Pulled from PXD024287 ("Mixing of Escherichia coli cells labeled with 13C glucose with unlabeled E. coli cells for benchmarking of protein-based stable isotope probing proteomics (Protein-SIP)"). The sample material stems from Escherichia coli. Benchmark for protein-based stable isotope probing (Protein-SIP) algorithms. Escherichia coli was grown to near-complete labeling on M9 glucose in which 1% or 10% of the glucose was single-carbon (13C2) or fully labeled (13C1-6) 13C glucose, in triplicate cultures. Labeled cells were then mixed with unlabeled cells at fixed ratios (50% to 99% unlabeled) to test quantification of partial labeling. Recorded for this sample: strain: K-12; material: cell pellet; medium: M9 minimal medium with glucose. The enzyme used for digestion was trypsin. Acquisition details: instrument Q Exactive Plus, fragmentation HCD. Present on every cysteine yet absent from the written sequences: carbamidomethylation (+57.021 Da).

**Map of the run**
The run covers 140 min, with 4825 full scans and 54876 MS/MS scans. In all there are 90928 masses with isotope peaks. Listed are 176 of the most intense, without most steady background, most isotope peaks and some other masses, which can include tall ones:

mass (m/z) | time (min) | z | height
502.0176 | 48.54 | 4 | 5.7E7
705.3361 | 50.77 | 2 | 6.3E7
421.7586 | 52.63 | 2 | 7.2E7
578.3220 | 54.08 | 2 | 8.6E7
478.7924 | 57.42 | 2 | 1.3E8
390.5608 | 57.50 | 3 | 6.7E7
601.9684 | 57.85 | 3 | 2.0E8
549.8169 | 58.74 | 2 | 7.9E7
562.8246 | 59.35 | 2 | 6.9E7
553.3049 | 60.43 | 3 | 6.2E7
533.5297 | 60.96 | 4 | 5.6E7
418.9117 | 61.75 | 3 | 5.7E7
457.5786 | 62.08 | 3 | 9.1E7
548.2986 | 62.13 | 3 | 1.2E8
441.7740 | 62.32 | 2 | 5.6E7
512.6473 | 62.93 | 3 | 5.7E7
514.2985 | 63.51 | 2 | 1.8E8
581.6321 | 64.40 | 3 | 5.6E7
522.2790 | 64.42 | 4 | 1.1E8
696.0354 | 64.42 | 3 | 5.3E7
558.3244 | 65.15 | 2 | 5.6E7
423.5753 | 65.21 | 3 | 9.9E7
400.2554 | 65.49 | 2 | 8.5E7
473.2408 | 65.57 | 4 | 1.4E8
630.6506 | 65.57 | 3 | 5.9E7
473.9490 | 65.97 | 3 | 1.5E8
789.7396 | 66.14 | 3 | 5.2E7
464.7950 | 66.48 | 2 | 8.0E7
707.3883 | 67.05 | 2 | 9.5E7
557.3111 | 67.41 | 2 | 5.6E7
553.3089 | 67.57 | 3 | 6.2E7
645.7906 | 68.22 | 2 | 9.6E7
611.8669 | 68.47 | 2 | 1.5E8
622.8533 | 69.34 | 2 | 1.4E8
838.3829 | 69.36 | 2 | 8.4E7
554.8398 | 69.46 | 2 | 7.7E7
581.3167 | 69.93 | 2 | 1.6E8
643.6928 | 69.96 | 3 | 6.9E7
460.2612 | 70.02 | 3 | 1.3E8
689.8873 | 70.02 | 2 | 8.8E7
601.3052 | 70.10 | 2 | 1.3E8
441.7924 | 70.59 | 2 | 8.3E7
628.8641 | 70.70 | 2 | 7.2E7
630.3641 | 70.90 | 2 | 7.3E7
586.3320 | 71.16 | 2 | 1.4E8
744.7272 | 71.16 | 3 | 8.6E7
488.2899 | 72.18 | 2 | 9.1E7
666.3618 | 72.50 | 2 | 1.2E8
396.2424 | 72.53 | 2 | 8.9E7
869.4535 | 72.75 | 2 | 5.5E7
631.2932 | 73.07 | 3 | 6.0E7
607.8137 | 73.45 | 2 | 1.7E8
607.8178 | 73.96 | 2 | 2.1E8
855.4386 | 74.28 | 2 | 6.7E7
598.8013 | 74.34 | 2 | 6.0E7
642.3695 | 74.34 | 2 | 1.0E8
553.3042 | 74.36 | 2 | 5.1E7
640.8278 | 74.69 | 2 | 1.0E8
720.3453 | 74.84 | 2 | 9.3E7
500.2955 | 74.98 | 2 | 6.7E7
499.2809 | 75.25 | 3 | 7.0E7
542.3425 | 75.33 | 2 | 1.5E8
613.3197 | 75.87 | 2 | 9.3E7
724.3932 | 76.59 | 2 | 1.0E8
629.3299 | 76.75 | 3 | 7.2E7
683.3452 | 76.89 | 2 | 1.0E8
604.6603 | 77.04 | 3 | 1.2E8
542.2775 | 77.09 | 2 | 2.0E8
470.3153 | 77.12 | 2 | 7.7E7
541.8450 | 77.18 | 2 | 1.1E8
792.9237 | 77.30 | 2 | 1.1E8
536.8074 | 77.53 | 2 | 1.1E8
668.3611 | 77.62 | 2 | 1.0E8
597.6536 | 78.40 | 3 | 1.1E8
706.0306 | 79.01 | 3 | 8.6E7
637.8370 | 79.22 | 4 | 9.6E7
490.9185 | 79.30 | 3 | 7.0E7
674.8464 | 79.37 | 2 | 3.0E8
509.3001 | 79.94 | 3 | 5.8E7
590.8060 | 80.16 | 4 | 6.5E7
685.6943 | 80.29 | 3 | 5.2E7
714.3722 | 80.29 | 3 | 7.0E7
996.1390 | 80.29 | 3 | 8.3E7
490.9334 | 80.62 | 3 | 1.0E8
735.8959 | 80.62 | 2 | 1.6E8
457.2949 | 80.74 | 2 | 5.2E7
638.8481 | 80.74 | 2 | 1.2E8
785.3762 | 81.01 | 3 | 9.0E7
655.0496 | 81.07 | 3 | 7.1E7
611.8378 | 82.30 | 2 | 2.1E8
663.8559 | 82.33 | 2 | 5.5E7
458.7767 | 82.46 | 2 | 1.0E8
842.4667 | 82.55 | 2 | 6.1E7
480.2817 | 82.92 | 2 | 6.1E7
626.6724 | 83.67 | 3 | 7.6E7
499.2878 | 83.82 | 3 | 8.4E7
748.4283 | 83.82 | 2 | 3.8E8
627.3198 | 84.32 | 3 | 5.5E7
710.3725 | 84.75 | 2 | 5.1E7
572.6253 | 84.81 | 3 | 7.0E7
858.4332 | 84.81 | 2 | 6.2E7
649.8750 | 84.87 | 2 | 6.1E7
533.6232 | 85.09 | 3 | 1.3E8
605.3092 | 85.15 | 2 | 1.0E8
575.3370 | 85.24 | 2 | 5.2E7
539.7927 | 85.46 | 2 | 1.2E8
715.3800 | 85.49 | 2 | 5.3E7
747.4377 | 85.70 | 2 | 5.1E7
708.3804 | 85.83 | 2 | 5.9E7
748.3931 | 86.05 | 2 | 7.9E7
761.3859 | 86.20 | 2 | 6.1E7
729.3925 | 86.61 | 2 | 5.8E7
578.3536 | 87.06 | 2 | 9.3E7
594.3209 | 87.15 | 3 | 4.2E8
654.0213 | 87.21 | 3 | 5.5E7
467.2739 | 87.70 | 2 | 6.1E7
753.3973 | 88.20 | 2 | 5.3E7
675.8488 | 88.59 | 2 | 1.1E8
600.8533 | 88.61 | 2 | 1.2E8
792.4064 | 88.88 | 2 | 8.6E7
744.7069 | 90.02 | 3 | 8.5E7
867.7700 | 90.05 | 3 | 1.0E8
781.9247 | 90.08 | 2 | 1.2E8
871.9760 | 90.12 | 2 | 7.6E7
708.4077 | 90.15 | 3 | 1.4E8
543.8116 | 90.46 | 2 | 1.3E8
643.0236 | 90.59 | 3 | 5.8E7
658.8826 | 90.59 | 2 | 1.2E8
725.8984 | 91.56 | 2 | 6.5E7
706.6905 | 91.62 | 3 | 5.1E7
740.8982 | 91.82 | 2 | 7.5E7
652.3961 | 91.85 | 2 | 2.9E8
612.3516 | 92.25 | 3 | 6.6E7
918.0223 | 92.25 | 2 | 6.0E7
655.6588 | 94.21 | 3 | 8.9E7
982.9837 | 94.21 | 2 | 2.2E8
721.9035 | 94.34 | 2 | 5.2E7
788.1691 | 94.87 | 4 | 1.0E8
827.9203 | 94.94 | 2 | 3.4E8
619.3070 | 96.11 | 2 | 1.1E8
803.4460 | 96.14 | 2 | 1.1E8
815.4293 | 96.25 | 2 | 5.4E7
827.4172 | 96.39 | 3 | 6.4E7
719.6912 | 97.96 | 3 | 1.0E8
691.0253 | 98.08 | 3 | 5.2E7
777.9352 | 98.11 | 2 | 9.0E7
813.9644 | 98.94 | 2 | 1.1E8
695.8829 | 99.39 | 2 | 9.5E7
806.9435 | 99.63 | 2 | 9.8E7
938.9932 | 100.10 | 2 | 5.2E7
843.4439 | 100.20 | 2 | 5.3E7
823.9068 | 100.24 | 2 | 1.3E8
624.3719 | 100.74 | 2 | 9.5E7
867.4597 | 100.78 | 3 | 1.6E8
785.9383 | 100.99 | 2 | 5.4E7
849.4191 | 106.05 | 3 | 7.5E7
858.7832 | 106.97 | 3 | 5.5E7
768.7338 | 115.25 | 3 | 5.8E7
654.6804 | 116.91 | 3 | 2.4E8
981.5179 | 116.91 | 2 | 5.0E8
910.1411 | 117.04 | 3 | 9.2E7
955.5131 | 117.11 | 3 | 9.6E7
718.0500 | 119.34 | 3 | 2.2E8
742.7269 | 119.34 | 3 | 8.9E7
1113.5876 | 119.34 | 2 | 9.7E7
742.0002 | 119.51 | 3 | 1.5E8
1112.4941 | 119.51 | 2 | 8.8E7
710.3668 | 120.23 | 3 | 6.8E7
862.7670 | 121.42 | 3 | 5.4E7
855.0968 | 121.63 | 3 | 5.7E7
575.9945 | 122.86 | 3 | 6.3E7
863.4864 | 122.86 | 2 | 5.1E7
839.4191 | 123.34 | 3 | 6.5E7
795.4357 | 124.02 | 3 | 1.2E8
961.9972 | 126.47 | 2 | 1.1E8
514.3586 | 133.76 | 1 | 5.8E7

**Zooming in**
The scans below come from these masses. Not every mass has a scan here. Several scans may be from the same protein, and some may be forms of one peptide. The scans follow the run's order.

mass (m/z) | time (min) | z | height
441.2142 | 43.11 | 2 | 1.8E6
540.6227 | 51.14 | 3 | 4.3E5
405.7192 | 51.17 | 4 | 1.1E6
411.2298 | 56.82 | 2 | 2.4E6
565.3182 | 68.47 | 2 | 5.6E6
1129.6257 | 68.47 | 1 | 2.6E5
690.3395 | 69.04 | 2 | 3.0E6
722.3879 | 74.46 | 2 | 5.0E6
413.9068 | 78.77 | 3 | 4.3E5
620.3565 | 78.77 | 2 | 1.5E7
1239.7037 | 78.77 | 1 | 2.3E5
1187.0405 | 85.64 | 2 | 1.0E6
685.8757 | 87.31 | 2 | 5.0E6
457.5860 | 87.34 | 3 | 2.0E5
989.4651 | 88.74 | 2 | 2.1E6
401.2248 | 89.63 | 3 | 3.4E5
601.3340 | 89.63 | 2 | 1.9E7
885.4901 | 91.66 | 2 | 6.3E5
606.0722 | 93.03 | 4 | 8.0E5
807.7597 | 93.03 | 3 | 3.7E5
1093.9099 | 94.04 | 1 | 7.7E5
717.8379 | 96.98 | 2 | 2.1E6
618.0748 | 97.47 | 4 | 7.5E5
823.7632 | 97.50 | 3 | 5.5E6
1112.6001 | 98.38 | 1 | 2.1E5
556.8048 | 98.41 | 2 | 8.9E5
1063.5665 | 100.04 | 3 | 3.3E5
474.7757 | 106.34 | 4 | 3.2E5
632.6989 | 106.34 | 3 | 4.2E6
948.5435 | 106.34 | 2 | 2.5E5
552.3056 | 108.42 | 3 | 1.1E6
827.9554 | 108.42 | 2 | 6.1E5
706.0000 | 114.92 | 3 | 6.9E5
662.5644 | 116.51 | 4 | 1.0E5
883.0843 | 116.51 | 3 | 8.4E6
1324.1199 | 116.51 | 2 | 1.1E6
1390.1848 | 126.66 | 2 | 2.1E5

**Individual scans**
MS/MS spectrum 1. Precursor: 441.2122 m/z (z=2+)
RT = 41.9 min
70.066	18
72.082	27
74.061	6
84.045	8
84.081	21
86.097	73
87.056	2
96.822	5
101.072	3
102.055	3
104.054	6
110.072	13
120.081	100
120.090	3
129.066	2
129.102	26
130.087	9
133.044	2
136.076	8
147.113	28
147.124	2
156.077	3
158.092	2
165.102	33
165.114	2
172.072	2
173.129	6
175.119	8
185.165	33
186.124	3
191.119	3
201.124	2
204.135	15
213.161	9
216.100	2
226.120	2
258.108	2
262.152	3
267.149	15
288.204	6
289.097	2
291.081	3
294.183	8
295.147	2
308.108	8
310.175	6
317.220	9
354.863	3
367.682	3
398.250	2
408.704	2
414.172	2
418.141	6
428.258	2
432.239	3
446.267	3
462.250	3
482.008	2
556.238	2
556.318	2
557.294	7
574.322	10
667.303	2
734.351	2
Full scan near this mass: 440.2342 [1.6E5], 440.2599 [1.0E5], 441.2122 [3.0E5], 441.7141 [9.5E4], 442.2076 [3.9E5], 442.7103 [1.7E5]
Peak annotations: {"imm E-H2O": 84.045, "imm K-NH3": 84.081, "imm L/I": 86.097, "imm Q": 101.072, "imm E": 102.055, "imm F": 120.081, "y1-H2O": 129.102, "y1-NH3": 130.087, "imm C(cam)": 133.044, "y1": 147.113, "y2-H2O": 186.124, "y2": 204.135, "QE internal": 258.108, "CQ internal": 289.097, "b2": 308.108, "y3": 317.220, "y6²⁺": 367.682, "CQE internal": 418.141, "y4-H2O": 428.258, "y4": 446.267, "y5-H2O": 556.318, "y5-NH3": 557.294, "y5": 574.322, "y6": 734.351}
Possible identities: {"FCQELGK": "confident"}

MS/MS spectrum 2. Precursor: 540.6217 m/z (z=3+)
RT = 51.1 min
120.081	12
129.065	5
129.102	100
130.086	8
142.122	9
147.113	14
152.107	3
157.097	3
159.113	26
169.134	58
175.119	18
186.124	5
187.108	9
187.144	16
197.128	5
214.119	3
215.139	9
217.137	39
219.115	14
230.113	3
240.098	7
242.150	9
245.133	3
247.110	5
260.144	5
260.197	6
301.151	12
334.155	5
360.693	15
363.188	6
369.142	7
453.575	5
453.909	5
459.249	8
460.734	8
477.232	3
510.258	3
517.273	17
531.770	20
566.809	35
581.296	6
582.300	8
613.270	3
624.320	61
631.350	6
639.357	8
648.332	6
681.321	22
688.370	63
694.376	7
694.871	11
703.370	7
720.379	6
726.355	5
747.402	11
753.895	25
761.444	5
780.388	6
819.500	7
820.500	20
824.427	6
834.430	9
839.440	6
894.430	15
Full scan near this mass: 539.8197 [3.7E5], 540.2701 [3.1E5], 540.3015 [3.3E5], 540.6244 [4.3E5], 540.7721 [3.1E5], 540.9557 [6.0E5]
Peak annotations: {"y1": 175.119, "a2": 217.137, "b2": 245.133, "y5²⁺": 360.693, "y11³⁺": 459.249, "y7²⁺": 460.734, "y8²⁺": 517.273, "y9²⁺": 566.809, "y10²⁺": 624.320, "y11²⁺": 688.370, "y5": 720.379, "y12²⁺": 753.895}
Possible identities: {"LMKDVIAEPYRER": "confident"}
Looks chimeric with: QQEIAFTDK, charge 2, m/z 540.27; its peaks: y1 147.113, y3 363.188, y4 510.258, y5 581.296, y6 694.376

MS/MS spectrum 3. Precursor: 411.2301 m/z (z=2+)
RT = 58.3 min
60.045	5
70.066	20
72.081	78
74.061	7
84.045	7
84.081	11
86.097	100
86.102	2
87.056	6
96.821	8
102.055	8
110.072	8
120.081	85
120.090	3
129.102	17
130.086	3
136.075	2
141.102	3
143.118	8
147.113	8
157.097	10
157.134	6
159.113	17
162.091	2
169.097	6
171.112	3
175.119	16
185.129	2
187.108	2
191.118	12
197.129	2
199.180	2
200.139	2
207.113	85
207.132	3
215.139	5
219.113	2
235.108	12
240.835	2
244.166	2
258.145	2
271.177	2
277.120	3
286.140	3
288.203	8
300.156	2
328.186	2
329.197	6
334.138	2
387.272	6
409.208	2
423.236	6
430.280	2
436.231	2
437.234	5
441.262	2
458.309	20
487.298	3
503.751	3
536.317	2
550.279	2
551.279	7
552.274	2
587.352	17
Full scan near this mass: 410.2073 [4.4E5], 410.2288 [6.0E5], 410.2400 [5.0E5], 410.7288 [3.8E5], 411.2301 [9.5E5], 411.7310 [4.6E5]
Peak annotations: {"a1": 60.045, "imm V": 72.081, "imm E-H2O": 84.045, "imm L/I": 86.097, "imm E": 102.055, "imm F": 120.081, "AV-CO internal": 143.118, "AV internal": 171.112, "y1": 175.119, "a2": 207.113, "b2": 235.108, "y2-NH3": 271.177, "FE internal": 277.120, "y2": 288.203, "EAV internal": 300.156, "y3": 387.272, "y4": 458.309, "y5": 587.352}
Possible identities: {"SFEAVIR": "confident"}

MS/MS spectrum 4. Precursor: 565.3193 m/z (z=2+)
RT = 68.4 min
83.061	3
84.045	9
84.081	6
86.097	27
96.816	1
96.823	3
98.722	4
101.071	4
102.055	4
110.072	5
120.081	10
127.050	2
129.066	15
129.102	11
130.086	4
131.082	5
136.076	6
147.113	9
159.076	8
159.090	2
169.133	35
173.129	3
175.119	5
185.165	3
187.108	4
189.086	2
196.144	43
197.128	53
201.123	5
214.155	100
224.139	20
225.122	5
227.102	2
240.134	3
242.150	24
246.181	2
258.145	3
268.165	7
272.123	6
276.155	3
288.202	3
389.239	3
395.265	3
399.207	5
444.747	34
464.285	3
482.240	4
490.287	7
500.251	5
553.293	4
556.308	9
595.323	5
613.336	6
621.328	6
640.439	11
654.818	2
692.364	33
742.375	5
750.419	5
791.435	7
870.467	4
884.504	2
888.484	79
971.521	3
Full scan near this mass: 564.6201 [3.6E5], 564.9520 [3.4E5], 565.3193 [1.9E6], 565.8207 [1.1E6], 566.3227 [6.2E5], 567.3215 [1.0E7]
Peak annotations: {"imm E-H2O": 84.045, "imm K-NH3": 84.081, "imm L/I": 86.097, "a1": 101.071, "imm E": 102.055, "y1-H2O": 129.102, "y1-NH3": 130.086, "y1": 147.113, "PV-CO internal": 169.133, "PV internal": 197.128, "a2": 214.155, "b2-H2O": 224.139, "b2-NH3": 225.122, "b2": 242.150, "y2-H2O": 258.145, "PVA internal": 268.165, "y2": 276.155, "y3": 389.239, "PVAM internal": 399.207, "y8²⁺": 444.747, "y4": 490.287, "PVAMT internal": 500.251, "precursor-H2O²⁺": 556.308, "PVAMTL internal": 613.336, "y5": 621.328, "y6": 692.364, "y7": 791.435, "y8-H2O": 870.467, "y8": 888.484}
Possible identities: {"QIPVAMTLEK": "confident"}

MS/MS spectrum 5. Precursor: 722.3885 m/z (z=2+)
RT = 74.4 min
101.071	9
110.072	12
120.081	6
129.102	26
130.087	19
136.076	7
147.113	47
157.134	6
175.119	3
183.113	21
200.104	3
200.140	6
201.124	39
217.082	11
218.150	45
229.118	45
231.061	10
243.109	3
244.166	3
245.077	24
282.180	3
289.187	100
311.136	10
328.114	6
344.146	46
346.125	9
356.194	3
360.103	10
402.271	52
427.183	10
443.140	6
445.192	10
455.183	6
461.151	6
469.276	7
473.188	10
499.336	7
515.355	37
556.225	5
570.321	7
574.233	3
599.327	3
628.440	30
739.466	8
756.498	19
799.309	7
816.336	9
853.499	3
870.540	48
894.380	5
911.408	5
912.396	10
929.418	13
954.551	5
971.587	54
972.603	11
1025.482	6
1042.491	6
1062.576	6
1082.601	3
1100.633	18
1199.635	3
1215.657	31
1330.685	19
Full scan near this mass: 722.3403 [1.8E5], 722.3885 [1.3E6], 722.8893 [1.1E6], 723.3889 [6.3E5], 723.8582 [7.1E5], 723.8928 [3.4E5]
Peak annotations: {"imm Q": 101.071, "y1-H2O": 129.102, "y1-NH3": 130.087, "y1": 147.113, "y2-H2O": 200.140, "a2": 201.124, "DE-CO internal": 217.082, "y2": 218.150, "b2": 229.118, "DD internal": 231.061, "NQ internal": 243.109, "DE internal": 245.077, "y3": 289.187, "DET-H2O internal": 328.114, "b3": 344.146, "DET internal": 346.125, "NQL internal": 356.194, "DDE internal": 360.103, "y4": 402.271, "a4": 445.192, "DDET internal": 461.151, "NQLL internal": 469.276, "b4": 473.188, "y5": 515.355, "b5-H2O": 556.225, "b5": 574.233, "y11-H2O²⁺": 599.327, "y6": 628.440, "y7-NH3": 739.466, "y7": 756.498, "b7-NH3": 799.309, "b7": 816.336, "y8": 870.540, "b8-H2O": 911.408, "b8-NH3": 912.396, "b8": 929.418, "y9": 971.587, "b9-NH3": 1025.482, "y10": 1100.633, "y11": 1215.657, "y12": 1330.685}
Possible identities: {"LDDETNQLLIAAK": "confident"}

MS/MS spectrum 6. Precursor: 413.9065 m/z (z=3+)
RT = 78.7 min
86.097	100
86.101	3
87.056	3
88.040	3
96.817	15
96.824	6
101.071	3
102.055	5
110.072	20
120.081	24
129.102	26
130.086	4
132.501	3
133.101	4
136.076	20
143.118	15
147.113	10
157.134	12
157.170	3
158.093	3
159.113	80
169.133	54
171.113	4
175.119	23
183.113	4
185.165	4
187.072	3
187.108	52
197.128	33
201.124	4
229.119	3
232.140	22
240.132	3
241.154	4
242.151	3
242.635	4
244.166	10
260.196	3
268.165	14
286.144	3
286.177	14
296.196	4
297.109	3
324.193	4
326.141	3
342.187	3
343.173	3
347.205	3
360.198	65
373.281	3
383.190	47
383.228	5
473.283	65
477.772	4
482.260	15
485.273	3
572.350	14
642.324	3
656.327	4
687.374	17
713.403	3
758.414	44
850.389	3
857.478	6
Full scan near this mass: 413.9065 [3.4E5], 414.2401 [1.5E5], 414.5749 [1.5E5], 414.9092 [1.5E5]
Peak annotations: {"imm L/I": 86.097, "imm D": 88.040, "imm Q": 101.071, "VA-CO internal": 143.118, "y1-NH3": 158.093, "a2": 159.113, "VP-CO internal": 169.133, "VA internal": 171.113, "y1": 175.119, "AD internal": 187.072, "b2": 187.108, "VP internal": 197.128, "y2": 232.140, "LQ internal": 242.151, "b3-H2O": 268.165, "b3": 286.177, "VVP internal": 296.196, "y3-H2O": 342.187, "y3-NH3": 343.173, "y3": 360.198, "PVAD internal": 383.190, "b4": 383.228, "y4": 473.283, "y9²⁺": 477.772, "PVADV internal": 482.260, "y5": 572.350, "y6": 687.374, "y7": 758.414, "y8": 857.478}
Possible identities: {"SVVPVADVLQGR": "confident"}

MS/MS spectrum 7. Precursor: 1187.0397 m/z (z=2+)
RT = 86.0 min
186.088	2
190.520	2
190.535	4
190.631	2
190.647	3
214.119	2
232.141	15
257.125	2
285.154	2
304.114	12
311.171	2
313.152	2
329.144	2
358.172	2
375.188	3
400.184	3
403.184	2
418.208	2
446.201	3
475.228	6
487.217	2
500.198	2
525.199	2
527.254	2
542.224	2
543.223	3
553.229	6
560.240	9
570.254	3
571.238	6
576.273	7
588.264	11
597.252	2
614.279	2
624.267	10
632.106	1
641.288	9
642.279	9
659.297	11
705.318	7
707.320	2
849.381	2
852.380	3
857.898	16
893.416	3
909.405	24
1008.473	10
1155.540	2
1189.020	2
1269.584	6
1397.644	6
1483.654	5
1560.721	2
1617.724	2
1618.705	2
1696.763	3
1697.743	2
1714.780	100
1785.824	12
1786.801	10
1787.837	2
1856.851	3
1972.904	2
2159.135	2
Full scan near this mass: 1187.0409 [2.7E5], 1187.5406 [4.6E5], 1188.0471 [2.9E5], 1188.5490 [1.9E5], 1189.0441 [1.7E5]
Peak annotations: none
Possible identities: no peptide assigned

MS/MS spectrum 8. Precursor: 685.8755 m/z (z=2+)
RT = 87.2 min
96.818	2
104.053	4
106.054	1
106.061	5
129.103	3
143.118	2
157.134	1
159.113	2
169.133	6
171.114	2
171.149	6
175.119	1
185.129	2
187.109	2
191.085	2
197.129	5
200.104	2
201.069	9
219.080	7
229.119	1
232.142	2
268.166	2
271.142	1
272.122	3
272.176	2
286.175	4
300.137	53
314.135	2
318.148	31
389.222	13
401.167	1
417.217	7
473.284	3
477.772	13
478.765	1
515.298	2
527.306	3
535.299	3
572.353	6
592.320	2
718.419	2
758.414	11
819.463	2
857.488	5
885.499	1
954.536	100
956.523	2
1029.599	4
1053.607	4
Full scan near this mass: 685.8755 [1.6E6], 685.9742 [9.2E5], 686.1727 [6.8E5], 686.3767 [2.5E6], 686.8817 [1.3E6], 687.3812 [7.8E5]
Against scan 6, the neutral mass is about 131.04 Da heavier. Shared peaks include that scan's y1, y2, y4, y5, y7, y8 and y9²⁺. Moved by the same mass: scan 6's b2 to 318.148 (b3 here), b3 to 417.217 (b4 here).
Peak annotations: {"imm M": 104.053, "VA-CO internal": 143.118, "SV-CO internal": 159.113, "VP-CO internal": 169.133, "VA internal": 171.114, "y1": 175.119, "SV internal": 187.109, "a2": 191.085, "VP internal": 197.129, "b2-H2O": 201.069, "b2": 219.080, "y2": 232.142, "PVA internal": 268.166, "SVV internal": 286.175, "b3-H2O": 300.137, "b3": 318.148, "a4": 389.222, "b4": 417.217, "y4": 473.284, "y9²⁺": 477.772, "y10²⁺": 527.306, "y5": 572.353, "y7": 758.414, "y8": 857.488, "y9": 954.536, "y10": 1053.607}
Possible identities: {"MSVVPVADVLQGR": "confident"}

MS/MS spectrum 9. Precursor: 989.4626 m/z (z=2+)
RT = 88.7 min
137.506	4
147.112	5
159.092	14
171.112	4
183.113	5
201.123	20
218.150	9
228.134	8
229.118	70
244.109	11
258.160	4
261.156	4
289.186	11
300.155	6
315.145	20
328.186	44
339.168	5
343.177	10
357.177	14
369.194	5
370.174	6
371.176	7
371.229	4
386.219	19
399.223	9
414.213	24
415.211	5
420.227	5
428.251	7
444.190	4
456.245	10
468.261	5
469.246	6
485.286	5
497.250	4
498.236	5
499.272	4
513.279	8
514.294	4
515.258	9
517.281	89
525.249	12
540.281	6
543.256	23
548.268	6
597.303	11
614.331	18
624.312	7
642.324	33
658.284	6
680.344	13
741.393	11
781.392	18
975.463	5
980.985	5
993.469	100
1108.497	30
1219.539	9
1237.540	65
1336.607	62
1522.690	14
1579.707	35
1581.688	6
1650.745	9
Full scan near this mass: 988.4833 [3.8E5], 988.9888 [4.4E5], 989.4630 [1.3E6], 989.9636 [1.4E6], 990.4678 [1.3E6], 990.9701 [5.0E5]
Peak annotations: {"y1": 147.112, "imm W": 159.092, "VA internal": 171.112, "a2": 201.123, "y2": 218.150, "VAG internal": 228.134, "b2": 229.118, "GW internal": 244.109, "y3": 289.186, "EVA internal": 300.155, "AGW internal": 315.145, "b3": 328.186, "GWV internal": 343.177, "EVAG internal": 357.177, "PMAA internal": 371.176, "a4": 371.229, "b4": 399.223, "VAGW internal": 414.213, "y4": 420.227, "a5": 428.251, "b5": 456.245, "y5": 517.281, "a6": 614.331, "b6-H2O": 624.312, "b6": 642.324, "y6": 680.344, "b7": 741.393, "y7": 781.392, "y9-H2O": 975.463, "y9": 993.469, "y10": 1108.497, "y11-H2O": 1219.539, "y11": 1237.540, "y12": 1336.607, "y13": 1522.690, "y14": 1579.707, "y15": 1650.745}
Possible identities: {"VEVAGWVEDPDTYPMAAK": "confident"}

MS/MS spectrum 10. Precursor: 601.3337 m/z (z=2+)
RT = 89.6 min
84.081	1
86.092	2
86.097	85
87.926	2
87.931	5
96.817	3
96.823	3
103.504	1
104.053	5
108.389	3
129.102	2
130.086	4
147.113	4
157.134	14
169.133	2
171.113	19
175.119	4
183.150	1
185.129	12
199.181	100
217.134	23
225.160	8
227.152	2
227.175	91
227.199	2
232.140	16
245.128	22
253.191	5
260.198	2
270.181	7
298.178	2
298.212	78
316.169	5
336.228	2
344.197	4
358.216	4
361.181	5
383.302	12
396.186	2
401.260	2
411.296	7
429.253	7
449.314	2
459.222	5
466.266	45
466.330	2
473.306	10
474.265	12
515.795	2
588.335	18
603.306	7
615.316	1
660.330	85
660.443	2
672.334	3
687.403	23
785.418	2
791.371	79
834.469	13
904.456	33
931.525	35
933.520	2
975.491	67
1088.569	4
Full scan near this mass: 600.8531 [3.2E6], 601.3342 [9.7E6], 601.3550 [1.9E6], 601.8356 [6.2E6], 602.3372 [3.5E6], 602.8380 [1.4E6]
Peak annotations: {"imm L/I": 86.097, "imm M": 104.053, "LA-CO internal": 157.134, "y1": 175.119, "LA internal": 185.129, "a2": 199.181, "b2": 227.175, "y2": 232.140, "b3": 298.212, "ALM internal": 316.169, "y3": 361.181, "a4": 383.302, "y7²⁺": 396.186, "b4": 411.296, "LALM internal": 429.253, "y4": 474.265, "y5": 603.306, "y6": 660.330, "y7": 791.371, "y8": 904.456, "y9": 975.491, "y10": 1088.569}
Possible identities: {"LLALMGELEGR": "confident"}
Looks chimeric with: IGVPFVDGGVIK, charge 2, m/z 600.85; its peaks: y1 147.113, b2 171.113, y2 260.198, b3 270.181, y5 473.306, y6 588.335, y7 687.403, b8 785.418, y8 834.469, y9 931.525

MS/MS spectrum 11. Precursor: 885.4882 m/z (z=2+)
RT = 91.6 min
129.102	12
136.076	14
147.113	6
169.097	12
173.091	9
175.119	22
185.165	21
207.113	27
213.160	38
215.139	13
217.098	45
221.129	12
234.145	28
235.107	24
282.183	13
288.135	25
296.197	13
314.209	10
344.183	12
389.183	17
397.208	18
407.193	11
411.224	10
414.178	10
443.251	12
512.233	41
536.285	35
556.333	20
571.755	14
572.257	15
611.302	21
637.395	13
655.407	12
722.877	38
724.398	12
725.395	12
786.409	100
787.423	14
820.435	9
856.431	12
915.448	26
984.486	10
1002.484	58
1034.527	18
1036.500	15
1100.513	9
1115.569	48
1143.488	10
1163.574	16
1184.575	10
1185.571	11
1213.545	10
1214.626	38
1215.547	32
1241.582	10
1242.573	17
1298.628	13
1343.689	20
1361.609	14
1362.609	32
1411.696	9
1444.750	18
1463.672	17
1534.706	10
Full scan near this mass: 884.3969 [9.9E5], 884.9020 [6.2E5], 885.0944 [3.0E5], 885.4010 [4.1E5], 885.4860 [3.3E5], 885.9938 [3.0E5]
Peak annotations: {"y1": 175.119, "a2": 185.165, "b2": 213.160, "b3-H2O": 296.197, "b3": 314.209, "TLE internal": 344.183, "VTLE internal": 443.251, "b5": 556.333, "b6-H2O": 637.395, "b6": 655.407, "y8": 786.409, "y16-NH3²⁺": 820.435, "y9": 915.448, "y10-H2O": 984.486, "y10": 1002.484, "y11": 1115.569, "y12": 1214.626, "y13": 1343.689}
Possible identities: {"LVTLEVLSEPGASAIDR": "confident"}
Looks chimeric with: FSATFDDQMLVDYSK, charge 2, m/z 883.90; its peaks: y1 147.113, y2 234.145, b2 235.107, y3 397.208, b4 407.193, y4 512.233, y5 611.302, y10 1213.545

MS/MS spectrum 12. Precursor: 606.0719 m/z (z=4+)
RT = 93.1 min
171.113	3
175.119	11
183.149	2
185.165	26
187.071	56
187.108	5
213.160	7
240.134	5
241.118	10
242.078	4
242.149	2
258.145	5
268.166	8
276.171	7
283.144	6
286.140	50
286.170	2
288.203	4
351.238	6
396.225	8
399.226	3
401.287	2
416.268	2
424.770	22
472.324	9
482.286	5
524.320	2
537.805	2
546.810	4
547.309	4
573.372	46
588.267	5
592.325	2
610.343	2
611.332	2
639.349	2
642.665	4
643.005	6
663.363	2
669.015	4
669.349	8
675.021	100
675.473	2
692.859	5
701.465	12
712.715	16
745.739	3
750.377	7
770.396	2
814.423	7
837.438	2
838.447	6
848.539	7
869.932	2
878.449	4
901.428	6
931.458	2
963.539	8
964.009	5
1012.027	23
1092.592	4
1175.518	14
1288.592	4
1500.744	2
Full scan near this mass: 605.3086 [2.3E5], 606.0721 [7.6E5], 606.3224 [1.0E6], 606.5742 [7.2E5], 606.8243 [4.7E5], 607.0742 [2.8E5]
Peak annotations: {"AV internal": 171.113, "y1": 175.119, "VI-CO internal": 185.165, "b2": 187.071, "VI internal": 213.160, "LQ internal": 242.149, "a3": 258.145, "IPG internal": 268.166, "FK internal": 276.171, "b3": 286.140, "y2": 288.203, "y6²⁺": 351.238, "PGLQ internal": 396.225, "b4": 399.226, "y3": 401.287, "y7²⁺": 424.770, "y4": 472.324, "y8²⁺": 482.286, "PGLQK internal": 524.320, "y9-H2O²⁺": 537.805, "y9²⁺": 546.810, "y9²⁺ M+1": 547.309, "y5": 573.372, "y10²⁺": 611.332, "PGLQKD internal": 639.349, "y16³⁺": 642.665, "y16³⁺ M+1": 643.005, "y17³⁺": 675.021, "y11²⁺": 692.859, "y6": 701.465, "y18³⁺": 712.715, "y19³⁺": 745.739, "y12²⁺": 750.377, "y13²⁺": 814.423, "y7": 848.539, "y14-NH3²⁺": 869.932, "y14²⁺": 878.449, "y17²⁺": 1012.027, "y9": 1092.592}
Possible identities: {"DAVIPGLQKDYEEDFKTALLR": "confident"}

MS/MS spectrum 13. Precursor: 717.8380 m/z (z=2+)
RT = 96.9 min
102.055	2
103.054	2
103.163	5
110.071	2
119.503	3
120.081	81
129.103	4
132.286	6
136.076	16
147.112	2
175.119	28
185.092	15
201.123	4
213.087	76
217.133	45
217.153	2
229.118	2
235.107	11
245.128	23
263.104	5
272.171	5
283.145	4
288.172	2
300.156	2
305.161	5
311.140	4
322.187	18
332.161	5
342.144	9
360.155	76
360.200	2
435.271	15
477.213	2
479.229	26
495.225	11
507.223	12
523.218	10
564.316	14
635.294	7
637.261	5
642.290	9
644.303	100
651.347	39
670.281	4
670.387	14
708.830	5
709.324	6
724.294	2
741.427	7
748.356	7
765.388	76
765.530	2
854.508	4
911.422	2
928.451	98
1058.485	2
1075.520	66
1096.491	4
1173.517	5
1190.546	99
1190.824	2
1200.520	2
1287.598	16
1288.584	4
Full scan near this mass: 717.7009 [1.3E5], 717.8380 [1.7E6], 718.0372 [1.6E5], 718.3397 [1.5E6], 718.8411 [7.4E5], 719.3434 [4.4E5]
Peak annotations: {"imm E": 102.055, "imm F": 120.081, "imm Y": 136.076, "y1": 175.119, "PD-CO internal": 185.092, "PD internal": 213.087, "a2": 217.133, "DF-CO internal": 235.107, "b2": 245.128, "DF internal": 263.104, "FY-CO internal": 283.145, "y2-NH3": 305.161, "FY internal": 311.140, "y2": 322.187, "a3": 332.161, "b3-H2O": 342.144, "b3": 360.155, "y3": 435.271, "a4": 479.229, "b4": 507.223, "PDFY internal": 523.218, "y4": 564.316, "y10-H2O²⁺": 635.294, "PDFYN internal": 637.261, "a5": 642.290, "y10²⁺": 644.303, "y5": 651.347, "b5": 670.281, "precursor-H2O²⁺": 708.830, "precursor-NH3²⁺": 709.324, "PDFYNS internal": 724.294, "y6-NH3": 748.356, "y6": 765.388, "y7-NH3": 911.422, "y7": 928.451, "y8-NH3": 1058.485, "y8": 1075.520, "y9-NH3": 1173.517, "y9": 1190.546, "y10": 1287.598}
Possible identities: {"FPDFYNSEIFR": "confident"}

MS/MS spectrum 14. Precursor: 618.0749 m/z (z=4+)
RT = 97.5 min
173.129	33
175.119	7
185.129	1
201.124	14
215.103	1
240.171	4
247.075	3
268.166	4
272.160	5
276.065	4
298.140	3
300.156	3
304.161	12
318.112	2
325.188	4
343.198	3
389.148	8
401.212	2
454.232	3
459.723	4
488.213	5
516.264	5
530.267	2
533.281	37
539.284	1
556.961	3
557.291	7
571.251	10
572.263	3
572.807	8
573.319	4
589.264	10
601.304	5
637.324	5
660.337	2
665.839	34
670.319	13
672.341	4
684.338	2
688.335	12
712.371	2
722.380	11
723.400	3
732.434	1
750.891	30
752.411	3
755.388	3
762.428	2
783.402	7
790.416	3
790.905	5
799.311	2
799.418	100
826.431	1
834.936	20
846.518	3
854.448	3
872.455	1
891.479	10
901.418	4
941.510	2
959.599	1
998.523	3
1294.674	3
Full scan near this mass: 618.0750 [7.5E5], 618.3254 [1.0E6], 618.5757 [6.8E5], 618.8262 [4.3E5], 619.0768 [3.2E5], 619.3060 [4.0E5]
Peak annotations: {"a2": 173.129, "y1": 175.119, "LA internal": 185.129, "b2": 201.124, "DV internal": 215.103, "MD internal": 247.075, "PGI internal": 268.166, "b3": 272.160, "IGE internal": 300.156, "y2": 304.161, "AMD internal": 318.112, "b4-H2O": 325.188, "b4": 343.198, "AAMD internal": 389.148, "PGIGE internal": 454.232, "y8²⁺": 459.723, "y9²⁺": 516.264, "y15³⁺": 533.281, "y16³⁺": 556.961, "b6-H2O": 571.251, "y10²⁺": 572.807, "b6": 589.264, "y11²⁺": 637.324, "a7": 660.337, "y12²⁺": 665.839, "b7-H2O": 670.319, "b7": 688.335, "y13²⁺": 722.380, "y14²⁺": 750.891, "b8-H2O": 783.402, "y15-H2O²⁺": 790.416, "y15-NH3²⁺": 790.905, "y15²⁺": 799.418, "y16-NH3²⁺": 826.431, "y16²⁺": 834.936, "b9-H2O": 854.448, "b9": 872.455, "y17²⁺": 891.479, "y8-NH3": 901.418, "y19²⁺": 998.523}
Possible identities: {"TVAAMDVLAPGIGEIIGGSQREER": "confident"}

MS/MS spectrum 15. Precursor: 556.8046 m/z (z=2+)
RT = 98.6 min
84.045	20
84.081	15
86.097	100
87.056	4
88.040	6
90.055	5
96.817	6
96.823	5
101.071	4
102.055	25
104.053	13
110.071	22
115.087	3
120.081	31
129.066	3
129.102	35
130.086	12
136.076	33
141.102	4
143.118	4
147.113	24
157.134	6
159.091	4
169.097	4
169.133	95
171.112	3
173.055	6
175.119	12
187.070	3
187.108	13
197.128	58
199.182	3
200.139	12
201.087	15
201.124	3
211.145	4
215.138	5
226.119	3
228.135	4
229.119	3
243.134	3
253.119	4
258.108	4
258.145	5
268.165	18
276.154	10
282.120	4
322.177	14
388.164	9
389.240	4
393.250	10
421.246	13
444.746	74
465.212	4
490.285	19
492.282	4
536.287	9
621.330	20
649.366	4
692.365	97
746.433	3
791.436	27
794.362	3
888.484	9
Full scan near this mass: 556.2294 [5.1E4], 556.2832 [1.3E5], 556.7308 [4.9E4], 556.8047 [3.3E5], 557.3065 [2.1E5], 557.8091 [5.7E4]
Against scan 4, this peptide measures about 17.03 Da lighter. Shared peaks include that scan's y2, y3, y4, y5, y6, y7, y8 and y8²⁺.
Peak annotations: {"a1": 84.045, "imm K-NH3": 84.081, "imm L/I": 86.097, "imm Q": 101.071, "imm E": 102.055, "imm M": 104.053, "y1-H2O": 129.102, "y1-NH3": 130.086, "VA-CO internal": 143.118, "y1": 147.113, "VA internal": 171.112, "a2": 197.128, "IP internal": 211.145, "TL internal": 215.138, "LE internal": 243.134, "y2-H2O": 258.145, "PVA internal": 268.165, "y2": 276.154, "b3": 322.177, "y3": 389.240, "a4": 393.250, "b4": 421.246, "y8²⁺": 444.746, "y4": 490.285, "b5": 492.282, "y5": 621.330, "y6": 692.365, "y7": 791.436, "y8": 888.484}
Possible identities: {"[Gln->pyro-Glu]-QIPVAMTLEK": "confident"}

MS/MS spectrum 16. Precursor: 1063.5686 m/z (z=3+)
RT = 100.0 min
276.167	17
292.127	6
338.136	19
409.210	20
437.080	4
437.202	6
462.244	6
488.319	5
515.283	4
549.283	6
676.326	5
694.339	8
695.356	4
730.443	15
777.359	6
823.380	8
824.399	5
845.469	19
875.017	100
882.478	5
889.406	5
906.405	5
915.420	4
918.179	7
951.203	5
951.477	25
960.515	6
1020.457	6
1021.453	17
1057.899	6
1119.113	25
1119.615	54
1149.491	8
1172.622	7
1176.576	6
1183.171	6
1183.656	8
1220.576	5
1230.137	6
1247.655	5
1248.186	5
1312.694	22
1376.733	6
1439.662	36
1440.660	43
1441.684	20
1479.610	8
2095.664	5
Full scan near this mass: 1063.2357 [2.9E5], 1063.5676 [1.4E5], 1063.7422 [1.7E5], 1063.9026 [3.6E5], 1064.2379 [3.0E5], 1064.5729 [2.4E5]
Peak annotations: none
Possible identities: no reliable match

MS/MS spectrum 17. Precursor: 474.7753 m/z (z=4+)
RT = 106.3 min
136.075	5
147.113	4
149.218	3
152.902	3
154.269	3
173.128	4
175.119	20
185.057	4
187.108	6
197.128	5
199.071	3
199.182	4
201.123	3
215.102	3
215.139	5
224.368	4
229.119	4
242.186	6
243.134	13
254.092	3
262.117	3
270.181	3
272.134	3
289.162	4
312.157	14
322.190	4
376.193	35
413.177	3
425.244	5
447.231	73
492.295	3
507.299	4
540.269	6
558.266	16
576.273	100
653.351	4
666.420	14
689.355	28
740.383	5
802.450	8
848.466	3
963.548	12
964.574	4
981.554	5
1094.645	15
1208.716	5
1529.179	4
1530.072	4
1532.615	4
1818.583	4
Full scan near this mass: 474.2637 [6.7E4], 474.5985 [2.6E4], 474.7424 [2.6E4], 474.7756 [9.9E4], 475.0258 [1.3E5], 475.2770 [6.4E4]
Peak annotations: {"SL-CO internal": 173.128, "y1": 175.119, "VD-CO internal": 187.108, "PV internal": 197.128, "SL internal": 201.123, "VD internal": 215.102, "IE-CO internal": 215.139, "VE internal": 229.119, "b2": 242.186, "IE internal": 243.134, "y2-NH3": 272.134, "y2": 289.162, "PVD internal": 312.157, "y3": 376.193, "y4": 447.231, "PVDVE internal": 540.269, "y5-H2O": 558.266, "y5": 576.273, "b6": 666.420, "y6": 689.355, "b9-H2O": 963.548, "b9": 981.554, "b10": 1094.645}
Possible identities: {"LKLPVDVESLLIEASNR": "confident"}

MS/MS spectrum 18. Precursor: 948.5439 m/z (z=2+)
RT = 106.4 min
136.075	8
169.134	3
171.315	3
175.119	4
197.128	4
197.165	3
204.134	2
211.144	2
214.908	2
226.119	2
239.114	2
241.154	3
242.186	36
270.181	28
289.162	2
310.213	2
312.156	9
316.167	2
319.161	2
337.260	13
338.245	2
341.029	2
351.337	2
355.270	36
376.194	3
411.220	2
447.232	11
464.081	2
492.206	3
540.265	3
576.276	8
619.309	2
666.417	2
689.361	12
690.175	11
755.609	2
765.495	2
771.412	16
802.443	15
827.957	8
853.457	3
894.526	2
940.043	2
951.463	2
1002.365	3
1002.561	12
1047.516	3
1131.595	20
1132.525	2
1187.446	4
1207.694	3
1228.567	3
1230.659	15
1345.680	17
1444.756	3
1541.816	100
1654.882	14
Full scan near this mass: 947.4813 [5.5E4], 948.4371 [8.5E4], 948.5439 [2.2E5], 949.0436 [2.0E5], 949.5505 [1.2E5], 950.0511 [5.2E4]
Same neutral mass as scan 17, at another charge and at about the same time. Recurring here: scan 17's b2, b6, y1, y2, y3, y4, y5 and y6.
Peak annotations: {"PV-CO internal": 169.134, "y1": 175.119, "PV internal": 197.128, "LP internal": 211.144, "b2": 242.186, "y2": 289.162, "LPV internal": 310.213, "PVD internal": 312.156, "b3-H2O": 337.260, "b3-NH3": 338.245, "b3": 355.270, "y3": 376.194, "PVDV internal": 411.220, "y4": 447.232, "PVDVE internal": 540.265, "y5": 576.276, "b6": 666.417, "y6": 689.361, "b7": 765.495, "y14²⁺": 771.412, "y7": 802.443, "y15²⁺": 827.957, "b8": 894.526, "precursor-NH3²⁺": 940.043, "y9": 1002.561, "y10": 1131.595, "y11": 1230.659, "y12": 1345.680, "y13": 1444.756, "y14": 1541.816, "y15": 1654.882}
Possible identities: {"LKLPVDVESLLIEASNR": "confident"}

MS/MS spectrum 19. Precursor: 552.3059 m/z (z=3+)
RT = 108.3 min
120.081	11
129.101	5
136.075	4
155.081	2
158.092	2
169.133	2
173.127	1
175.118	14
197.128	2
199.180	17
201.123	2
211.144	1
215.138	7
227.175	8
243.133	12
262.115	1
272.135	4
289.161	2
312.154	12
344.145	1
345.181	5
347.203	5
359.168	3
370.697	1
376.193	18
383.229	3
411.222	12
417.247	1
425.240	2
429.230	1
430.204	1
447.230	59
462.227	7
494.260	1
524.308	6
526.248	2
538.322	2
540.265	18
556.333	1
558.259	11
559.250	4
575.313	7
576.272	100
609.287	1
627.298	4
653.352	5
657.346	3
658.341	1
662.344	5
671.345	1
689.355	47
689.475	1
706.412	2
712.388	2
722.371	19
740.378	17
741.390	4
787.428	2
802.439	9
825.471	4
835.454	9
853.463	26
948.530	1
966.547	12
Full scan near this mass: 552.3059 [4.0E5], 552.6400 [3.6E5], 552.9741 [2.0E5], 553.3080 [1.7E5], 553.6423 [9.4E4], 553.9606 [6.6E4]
Compared with scan 17, this peptide measures about 241.18 Da lighter. Shared peaks include scan 17's y1, y2, y3, y4, y5 and y6. Shifted by that mass: that scan's b6 to 425.240 (b4 here), b9 to 740.378 (b7 here), b10 to 853.463 (b8 here).
Peak annotations: {"y1-NH3": 158.092, "PV-CO internal": 169.133, "SL-CO internal": 173.127, "y1": 175.118, "PV internal": 197.128, "LL-CO internal": 199.180, "SL internal": 201.123, "b2": 211.144, "IE-CO internal": 215.138, "LL internal": 227.175, "IE internal": 243.133, "y2-NH3": 272.135, "y2": 289.161, "PVD internal": 312.154, "DVE internal": 344.145, "y6²⁺": 345.181, "y3-NH3": 359.168, "y3": 376.193, "PVDV internal": 411.222, "b4": 425.240, "VESL internal": 429.230, "y4-NH3": 430.204, "y4": 447.230, "b5": 524.308, "PVDVE internal": 540.265, "y5-H2O": 558.259, "y5-NH3": 559.250, "y5": 576.272, "PVDVES internal": 627.298, "b6": 653.352, "y6-H2O": 671.345, "y6": 689.355, "a7": 712.388, "b7-H2O": 722.371, "b7": 740.378, "y7": 802.439, "a8": 825.471, "b8-H2O": 835.454, "b8": 853.463, "b9-H2O": 948.530, "b9": 966.547}
Possible identities: {"LPVDVESLLIEASNR": "confident"}

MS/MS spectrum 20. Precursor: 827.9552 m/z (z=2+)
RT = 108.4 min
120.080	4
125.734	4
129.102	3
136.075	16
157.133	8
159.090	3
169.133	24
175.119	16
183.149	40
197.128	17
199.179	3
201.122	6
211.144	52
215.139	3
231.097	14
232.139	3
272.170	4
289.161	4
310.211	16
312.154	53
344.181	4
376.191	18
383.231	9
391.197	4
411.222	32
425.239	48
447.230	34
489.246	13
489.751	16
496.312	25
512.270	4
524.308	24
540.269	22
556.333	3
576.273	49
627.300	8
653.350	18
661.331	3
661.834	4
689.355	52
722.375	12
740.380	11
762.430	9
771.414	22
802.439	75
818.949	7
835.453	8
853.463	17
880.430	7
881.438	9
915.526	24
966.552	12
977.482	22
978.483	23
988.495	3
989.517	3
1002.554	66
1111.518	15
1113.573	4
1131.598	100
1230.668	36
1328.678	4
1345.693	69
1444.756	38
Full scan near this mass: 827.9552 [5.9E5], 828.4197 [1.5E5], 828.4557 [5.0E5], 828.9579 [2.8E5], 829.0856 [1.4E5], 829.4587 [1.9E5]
Same neutral mass as scan 19, at another charge and at about the same time. The peaks in common include scan 19's b9, y1, y2, y3, y4, y5, y6 and y7.
Peak annotations: {"PV-CO internal": 169.133, "y1": 175.119, "a2": 183.149, "PV internal": 197.128, "SL internal": 201.122, "b2": 211.144, "y2": 289.161, "b3": 310.211, "PVD internal": 312.154, "y3": 376.191, "PVDV internal": 411.222, "b4": 425.239, "y4": 447.230, "a5": 496.312, "b5": 524.308, "PVDVE internal": 540.269, "y5": 576.273, "PVDVES internal": 627.300, "b6": 653.350, "y6": 689.355, "b7-H2O": 722.375, "b7": 740.380, "y14²⁺": 771.414, "y7": 802.439, "precursor-H2O²⁺": 818.949, "b8-H2O": 835.453, "b8": 853.463, "y8": 915.526, "b9": 966.552, "y9": 1002.554, "y10": 1131.598, "y11": 1230.668, "y12-NH3": 1328.678, "y12": 1345.693, "y13": 1444.756}
Possible identities: {"LPVDVESLLIEASNR": "confident"}

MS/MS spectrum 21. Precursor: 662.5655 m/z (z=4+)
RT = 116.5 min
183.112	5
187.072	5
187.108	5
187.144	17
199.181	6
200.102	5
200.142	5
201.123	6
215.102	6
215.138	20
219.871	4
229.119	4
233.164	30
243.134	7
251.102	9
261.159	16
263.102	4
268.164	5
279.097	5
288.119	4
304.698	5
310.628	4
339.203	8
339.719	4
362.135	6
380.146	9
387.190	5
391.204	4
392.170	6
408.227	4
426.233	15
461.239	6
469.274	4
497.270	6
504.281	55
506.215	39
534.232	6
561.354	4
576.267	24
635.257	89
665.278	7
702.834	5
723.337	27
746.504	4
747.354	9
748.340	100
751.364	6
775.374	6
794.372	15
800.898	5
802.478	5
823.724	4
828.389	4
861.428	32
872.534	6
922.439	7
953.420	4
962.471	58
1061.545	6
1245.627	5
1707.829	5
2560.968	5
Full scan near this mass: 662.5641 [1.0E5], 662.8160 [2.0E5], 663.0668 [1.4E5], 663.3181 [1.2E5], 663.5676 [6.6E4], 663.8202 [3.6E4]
Peak annotations: {"VT-H2O internal": 183.112, "AD internal": 187.072, "VD-CO internal": 187.108, "TI-CO internal": 187.144, "AQ internal": 200.102, "VT internal": 201.123, "VD internal": 215.102, "TI internal": 215.138, "a2": 233.164, "IE internal": 243.134, "DY-CO internal": 251.102, "b2": 261.159, "DF internal": 263.102, "DY internal": 279.097, "TDA internal": 288.119, "DYT-H2O internal": 362.135, "DYT internal": 380.146, "TDAV internal": 387.190, "y3": 392.170, "b4": 461.239, "y4": 506.215, "b5": 576.267, "y5": 635.257, "b6": 723.337, "y13-H2O²⁺": 747.354, "y6": 748.340, "b7": 794.372, "y7": 861.428, "b8": 922.439, "y8": 962.471, "y9": 1061.545}
Possible identities: {"FIEADFAQVDYTDAVTILENCGR": "confident"}

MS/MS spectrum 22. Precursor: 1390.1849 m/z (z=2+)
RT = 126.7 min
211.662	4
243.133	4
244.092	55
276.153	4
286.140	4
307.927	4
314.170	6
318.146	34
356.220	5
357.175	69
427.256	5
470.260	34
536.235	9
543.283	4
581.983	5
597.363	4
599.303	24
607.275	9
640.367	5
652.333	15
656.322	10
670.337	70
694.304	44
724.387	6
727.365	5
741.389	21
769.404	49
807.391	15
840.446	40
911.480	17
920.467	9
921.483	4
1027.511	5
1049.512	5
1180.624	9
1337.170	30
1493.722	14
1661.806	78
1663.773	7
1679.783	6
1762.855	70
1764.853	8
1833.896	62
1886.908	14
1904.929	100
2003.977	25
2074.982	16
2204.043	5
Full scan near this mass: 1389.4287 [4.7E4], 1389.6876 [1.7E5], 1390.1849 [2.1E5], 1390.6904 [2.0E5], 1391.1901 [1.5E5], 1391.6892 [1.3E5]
Peak annotations: none
Possible identities: none found

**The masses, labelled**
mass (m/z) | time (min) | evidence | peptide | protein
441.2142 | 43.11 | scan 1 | FCQELGK | thrB
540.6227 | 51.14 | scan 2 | LMKDVIAEPYRER | thrB
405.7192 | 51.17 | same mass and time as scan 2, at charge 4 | LMKDVIAEPYRER | thrB
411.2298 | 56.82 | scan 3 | SFEAVIR | traY
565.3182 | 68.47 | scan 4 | QIPVAMTLEK | thrB
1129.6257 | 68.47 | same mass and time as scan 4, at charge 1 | QIPVAMTLEK | thrB
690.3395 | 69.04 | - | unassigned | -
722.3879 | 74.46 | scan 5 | LDDETNQLLIAAK | traY
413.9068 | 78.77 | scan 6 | SVVPVADVLQGR | asnS
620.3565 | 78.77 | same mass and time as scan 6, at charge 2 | SVVPVADVLQGR | asnS
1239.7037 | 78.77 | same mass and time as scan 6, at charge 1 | SVVPVADVLQGR | asnS
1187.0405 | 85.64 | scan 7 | unassigned | -
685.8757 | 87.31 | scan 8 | MSVVPVADVLQGR | asnS
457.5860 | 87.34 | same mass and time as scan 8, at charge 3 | MSVVPVADVLQGR | asnS
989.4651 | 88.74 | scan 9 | VEVAGWVEDPDTYPMAAK | asnS
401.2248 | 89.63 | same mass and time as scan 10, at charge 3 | LLALMGELEGR | thrB
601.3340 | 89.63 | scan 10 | LLALMGELEGR | thrB
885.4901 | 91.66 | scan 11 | LVTLEVLSEPGASAIDR | zntA
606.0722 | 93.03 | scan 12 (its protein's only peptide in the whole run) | DAVIPGLQKDYEEDFKTALLR | yihD (rests on one peptide)
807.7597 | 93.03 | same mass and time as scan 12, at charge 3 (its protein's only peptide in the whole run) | DAVIPGLQKDYEEDFKTALLR | yihD (rests on one peptide)
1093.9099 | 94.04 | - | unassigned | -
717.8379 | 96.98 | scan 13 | FPDFYNSEIFR | traY
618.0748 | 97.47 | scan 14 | TVAAMDVLAPGIGEIIGGSQREER | asnS
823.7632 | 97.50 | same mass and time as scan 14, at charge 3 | TVAAMDVLAPGIGEIIGGSQREER | asnS
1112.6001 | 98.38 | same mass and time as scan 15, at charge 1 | [Gln->pyro-Glu]-QIPVAMTLEK | thrB
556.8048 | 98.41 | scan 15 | [Gln->pyro-Glu]-QIPVAMTLEK | thrB
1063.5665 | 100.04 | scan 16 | unassigned | -
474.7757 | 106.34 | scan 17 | LKLPVDVESLLIEASNR | traY
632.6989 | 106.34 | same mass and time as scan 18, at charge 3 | LKLPVDVESLLIEASNR | traY
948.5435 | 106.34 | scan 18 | LKLPVDVESLLIEASNR | traY
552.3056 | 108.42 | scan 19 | LPVDVESLLIEASNR | traY
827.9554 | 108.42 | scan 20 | LPVDVESLLIEASNR | traY
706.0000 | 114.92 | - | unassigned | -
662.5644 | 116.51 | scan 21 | FIEADFAQVDYTDAVTILENCGR | asnS
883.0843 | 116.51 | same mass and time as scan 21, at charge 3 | FIEADFAQVDYTDAVTILENCGR | asnS
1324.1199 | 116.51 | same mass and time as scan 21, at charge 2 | FIEADFAQVDYTDAVTILENCGR | asnS
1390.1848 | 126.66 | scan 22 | unassigned | -

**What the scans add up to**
- Scans 1, 2, 4, 10 and 15: 4 peptides of Homoserine kinase (thrB, P00547). These scans cover residues 72-88, 123-133 and 225-237 of its 310 residues.
- Scans 3, 5, 13, 17, 18, 19 and 20: 5 peptides of Relaxosome protein TraY (traY, P06627). These scans cover residues 16-32, 38-44, 74-86 and 108-118 of its 131 residues.
- Scans 6, 8, 9, 14 and 21: 5 peptides of Asparagine--tRNA ligase (asnS, P0A8M0). These scans cover residues 1-13, 97-114, 303-325 and 376-399 of its 466 residues.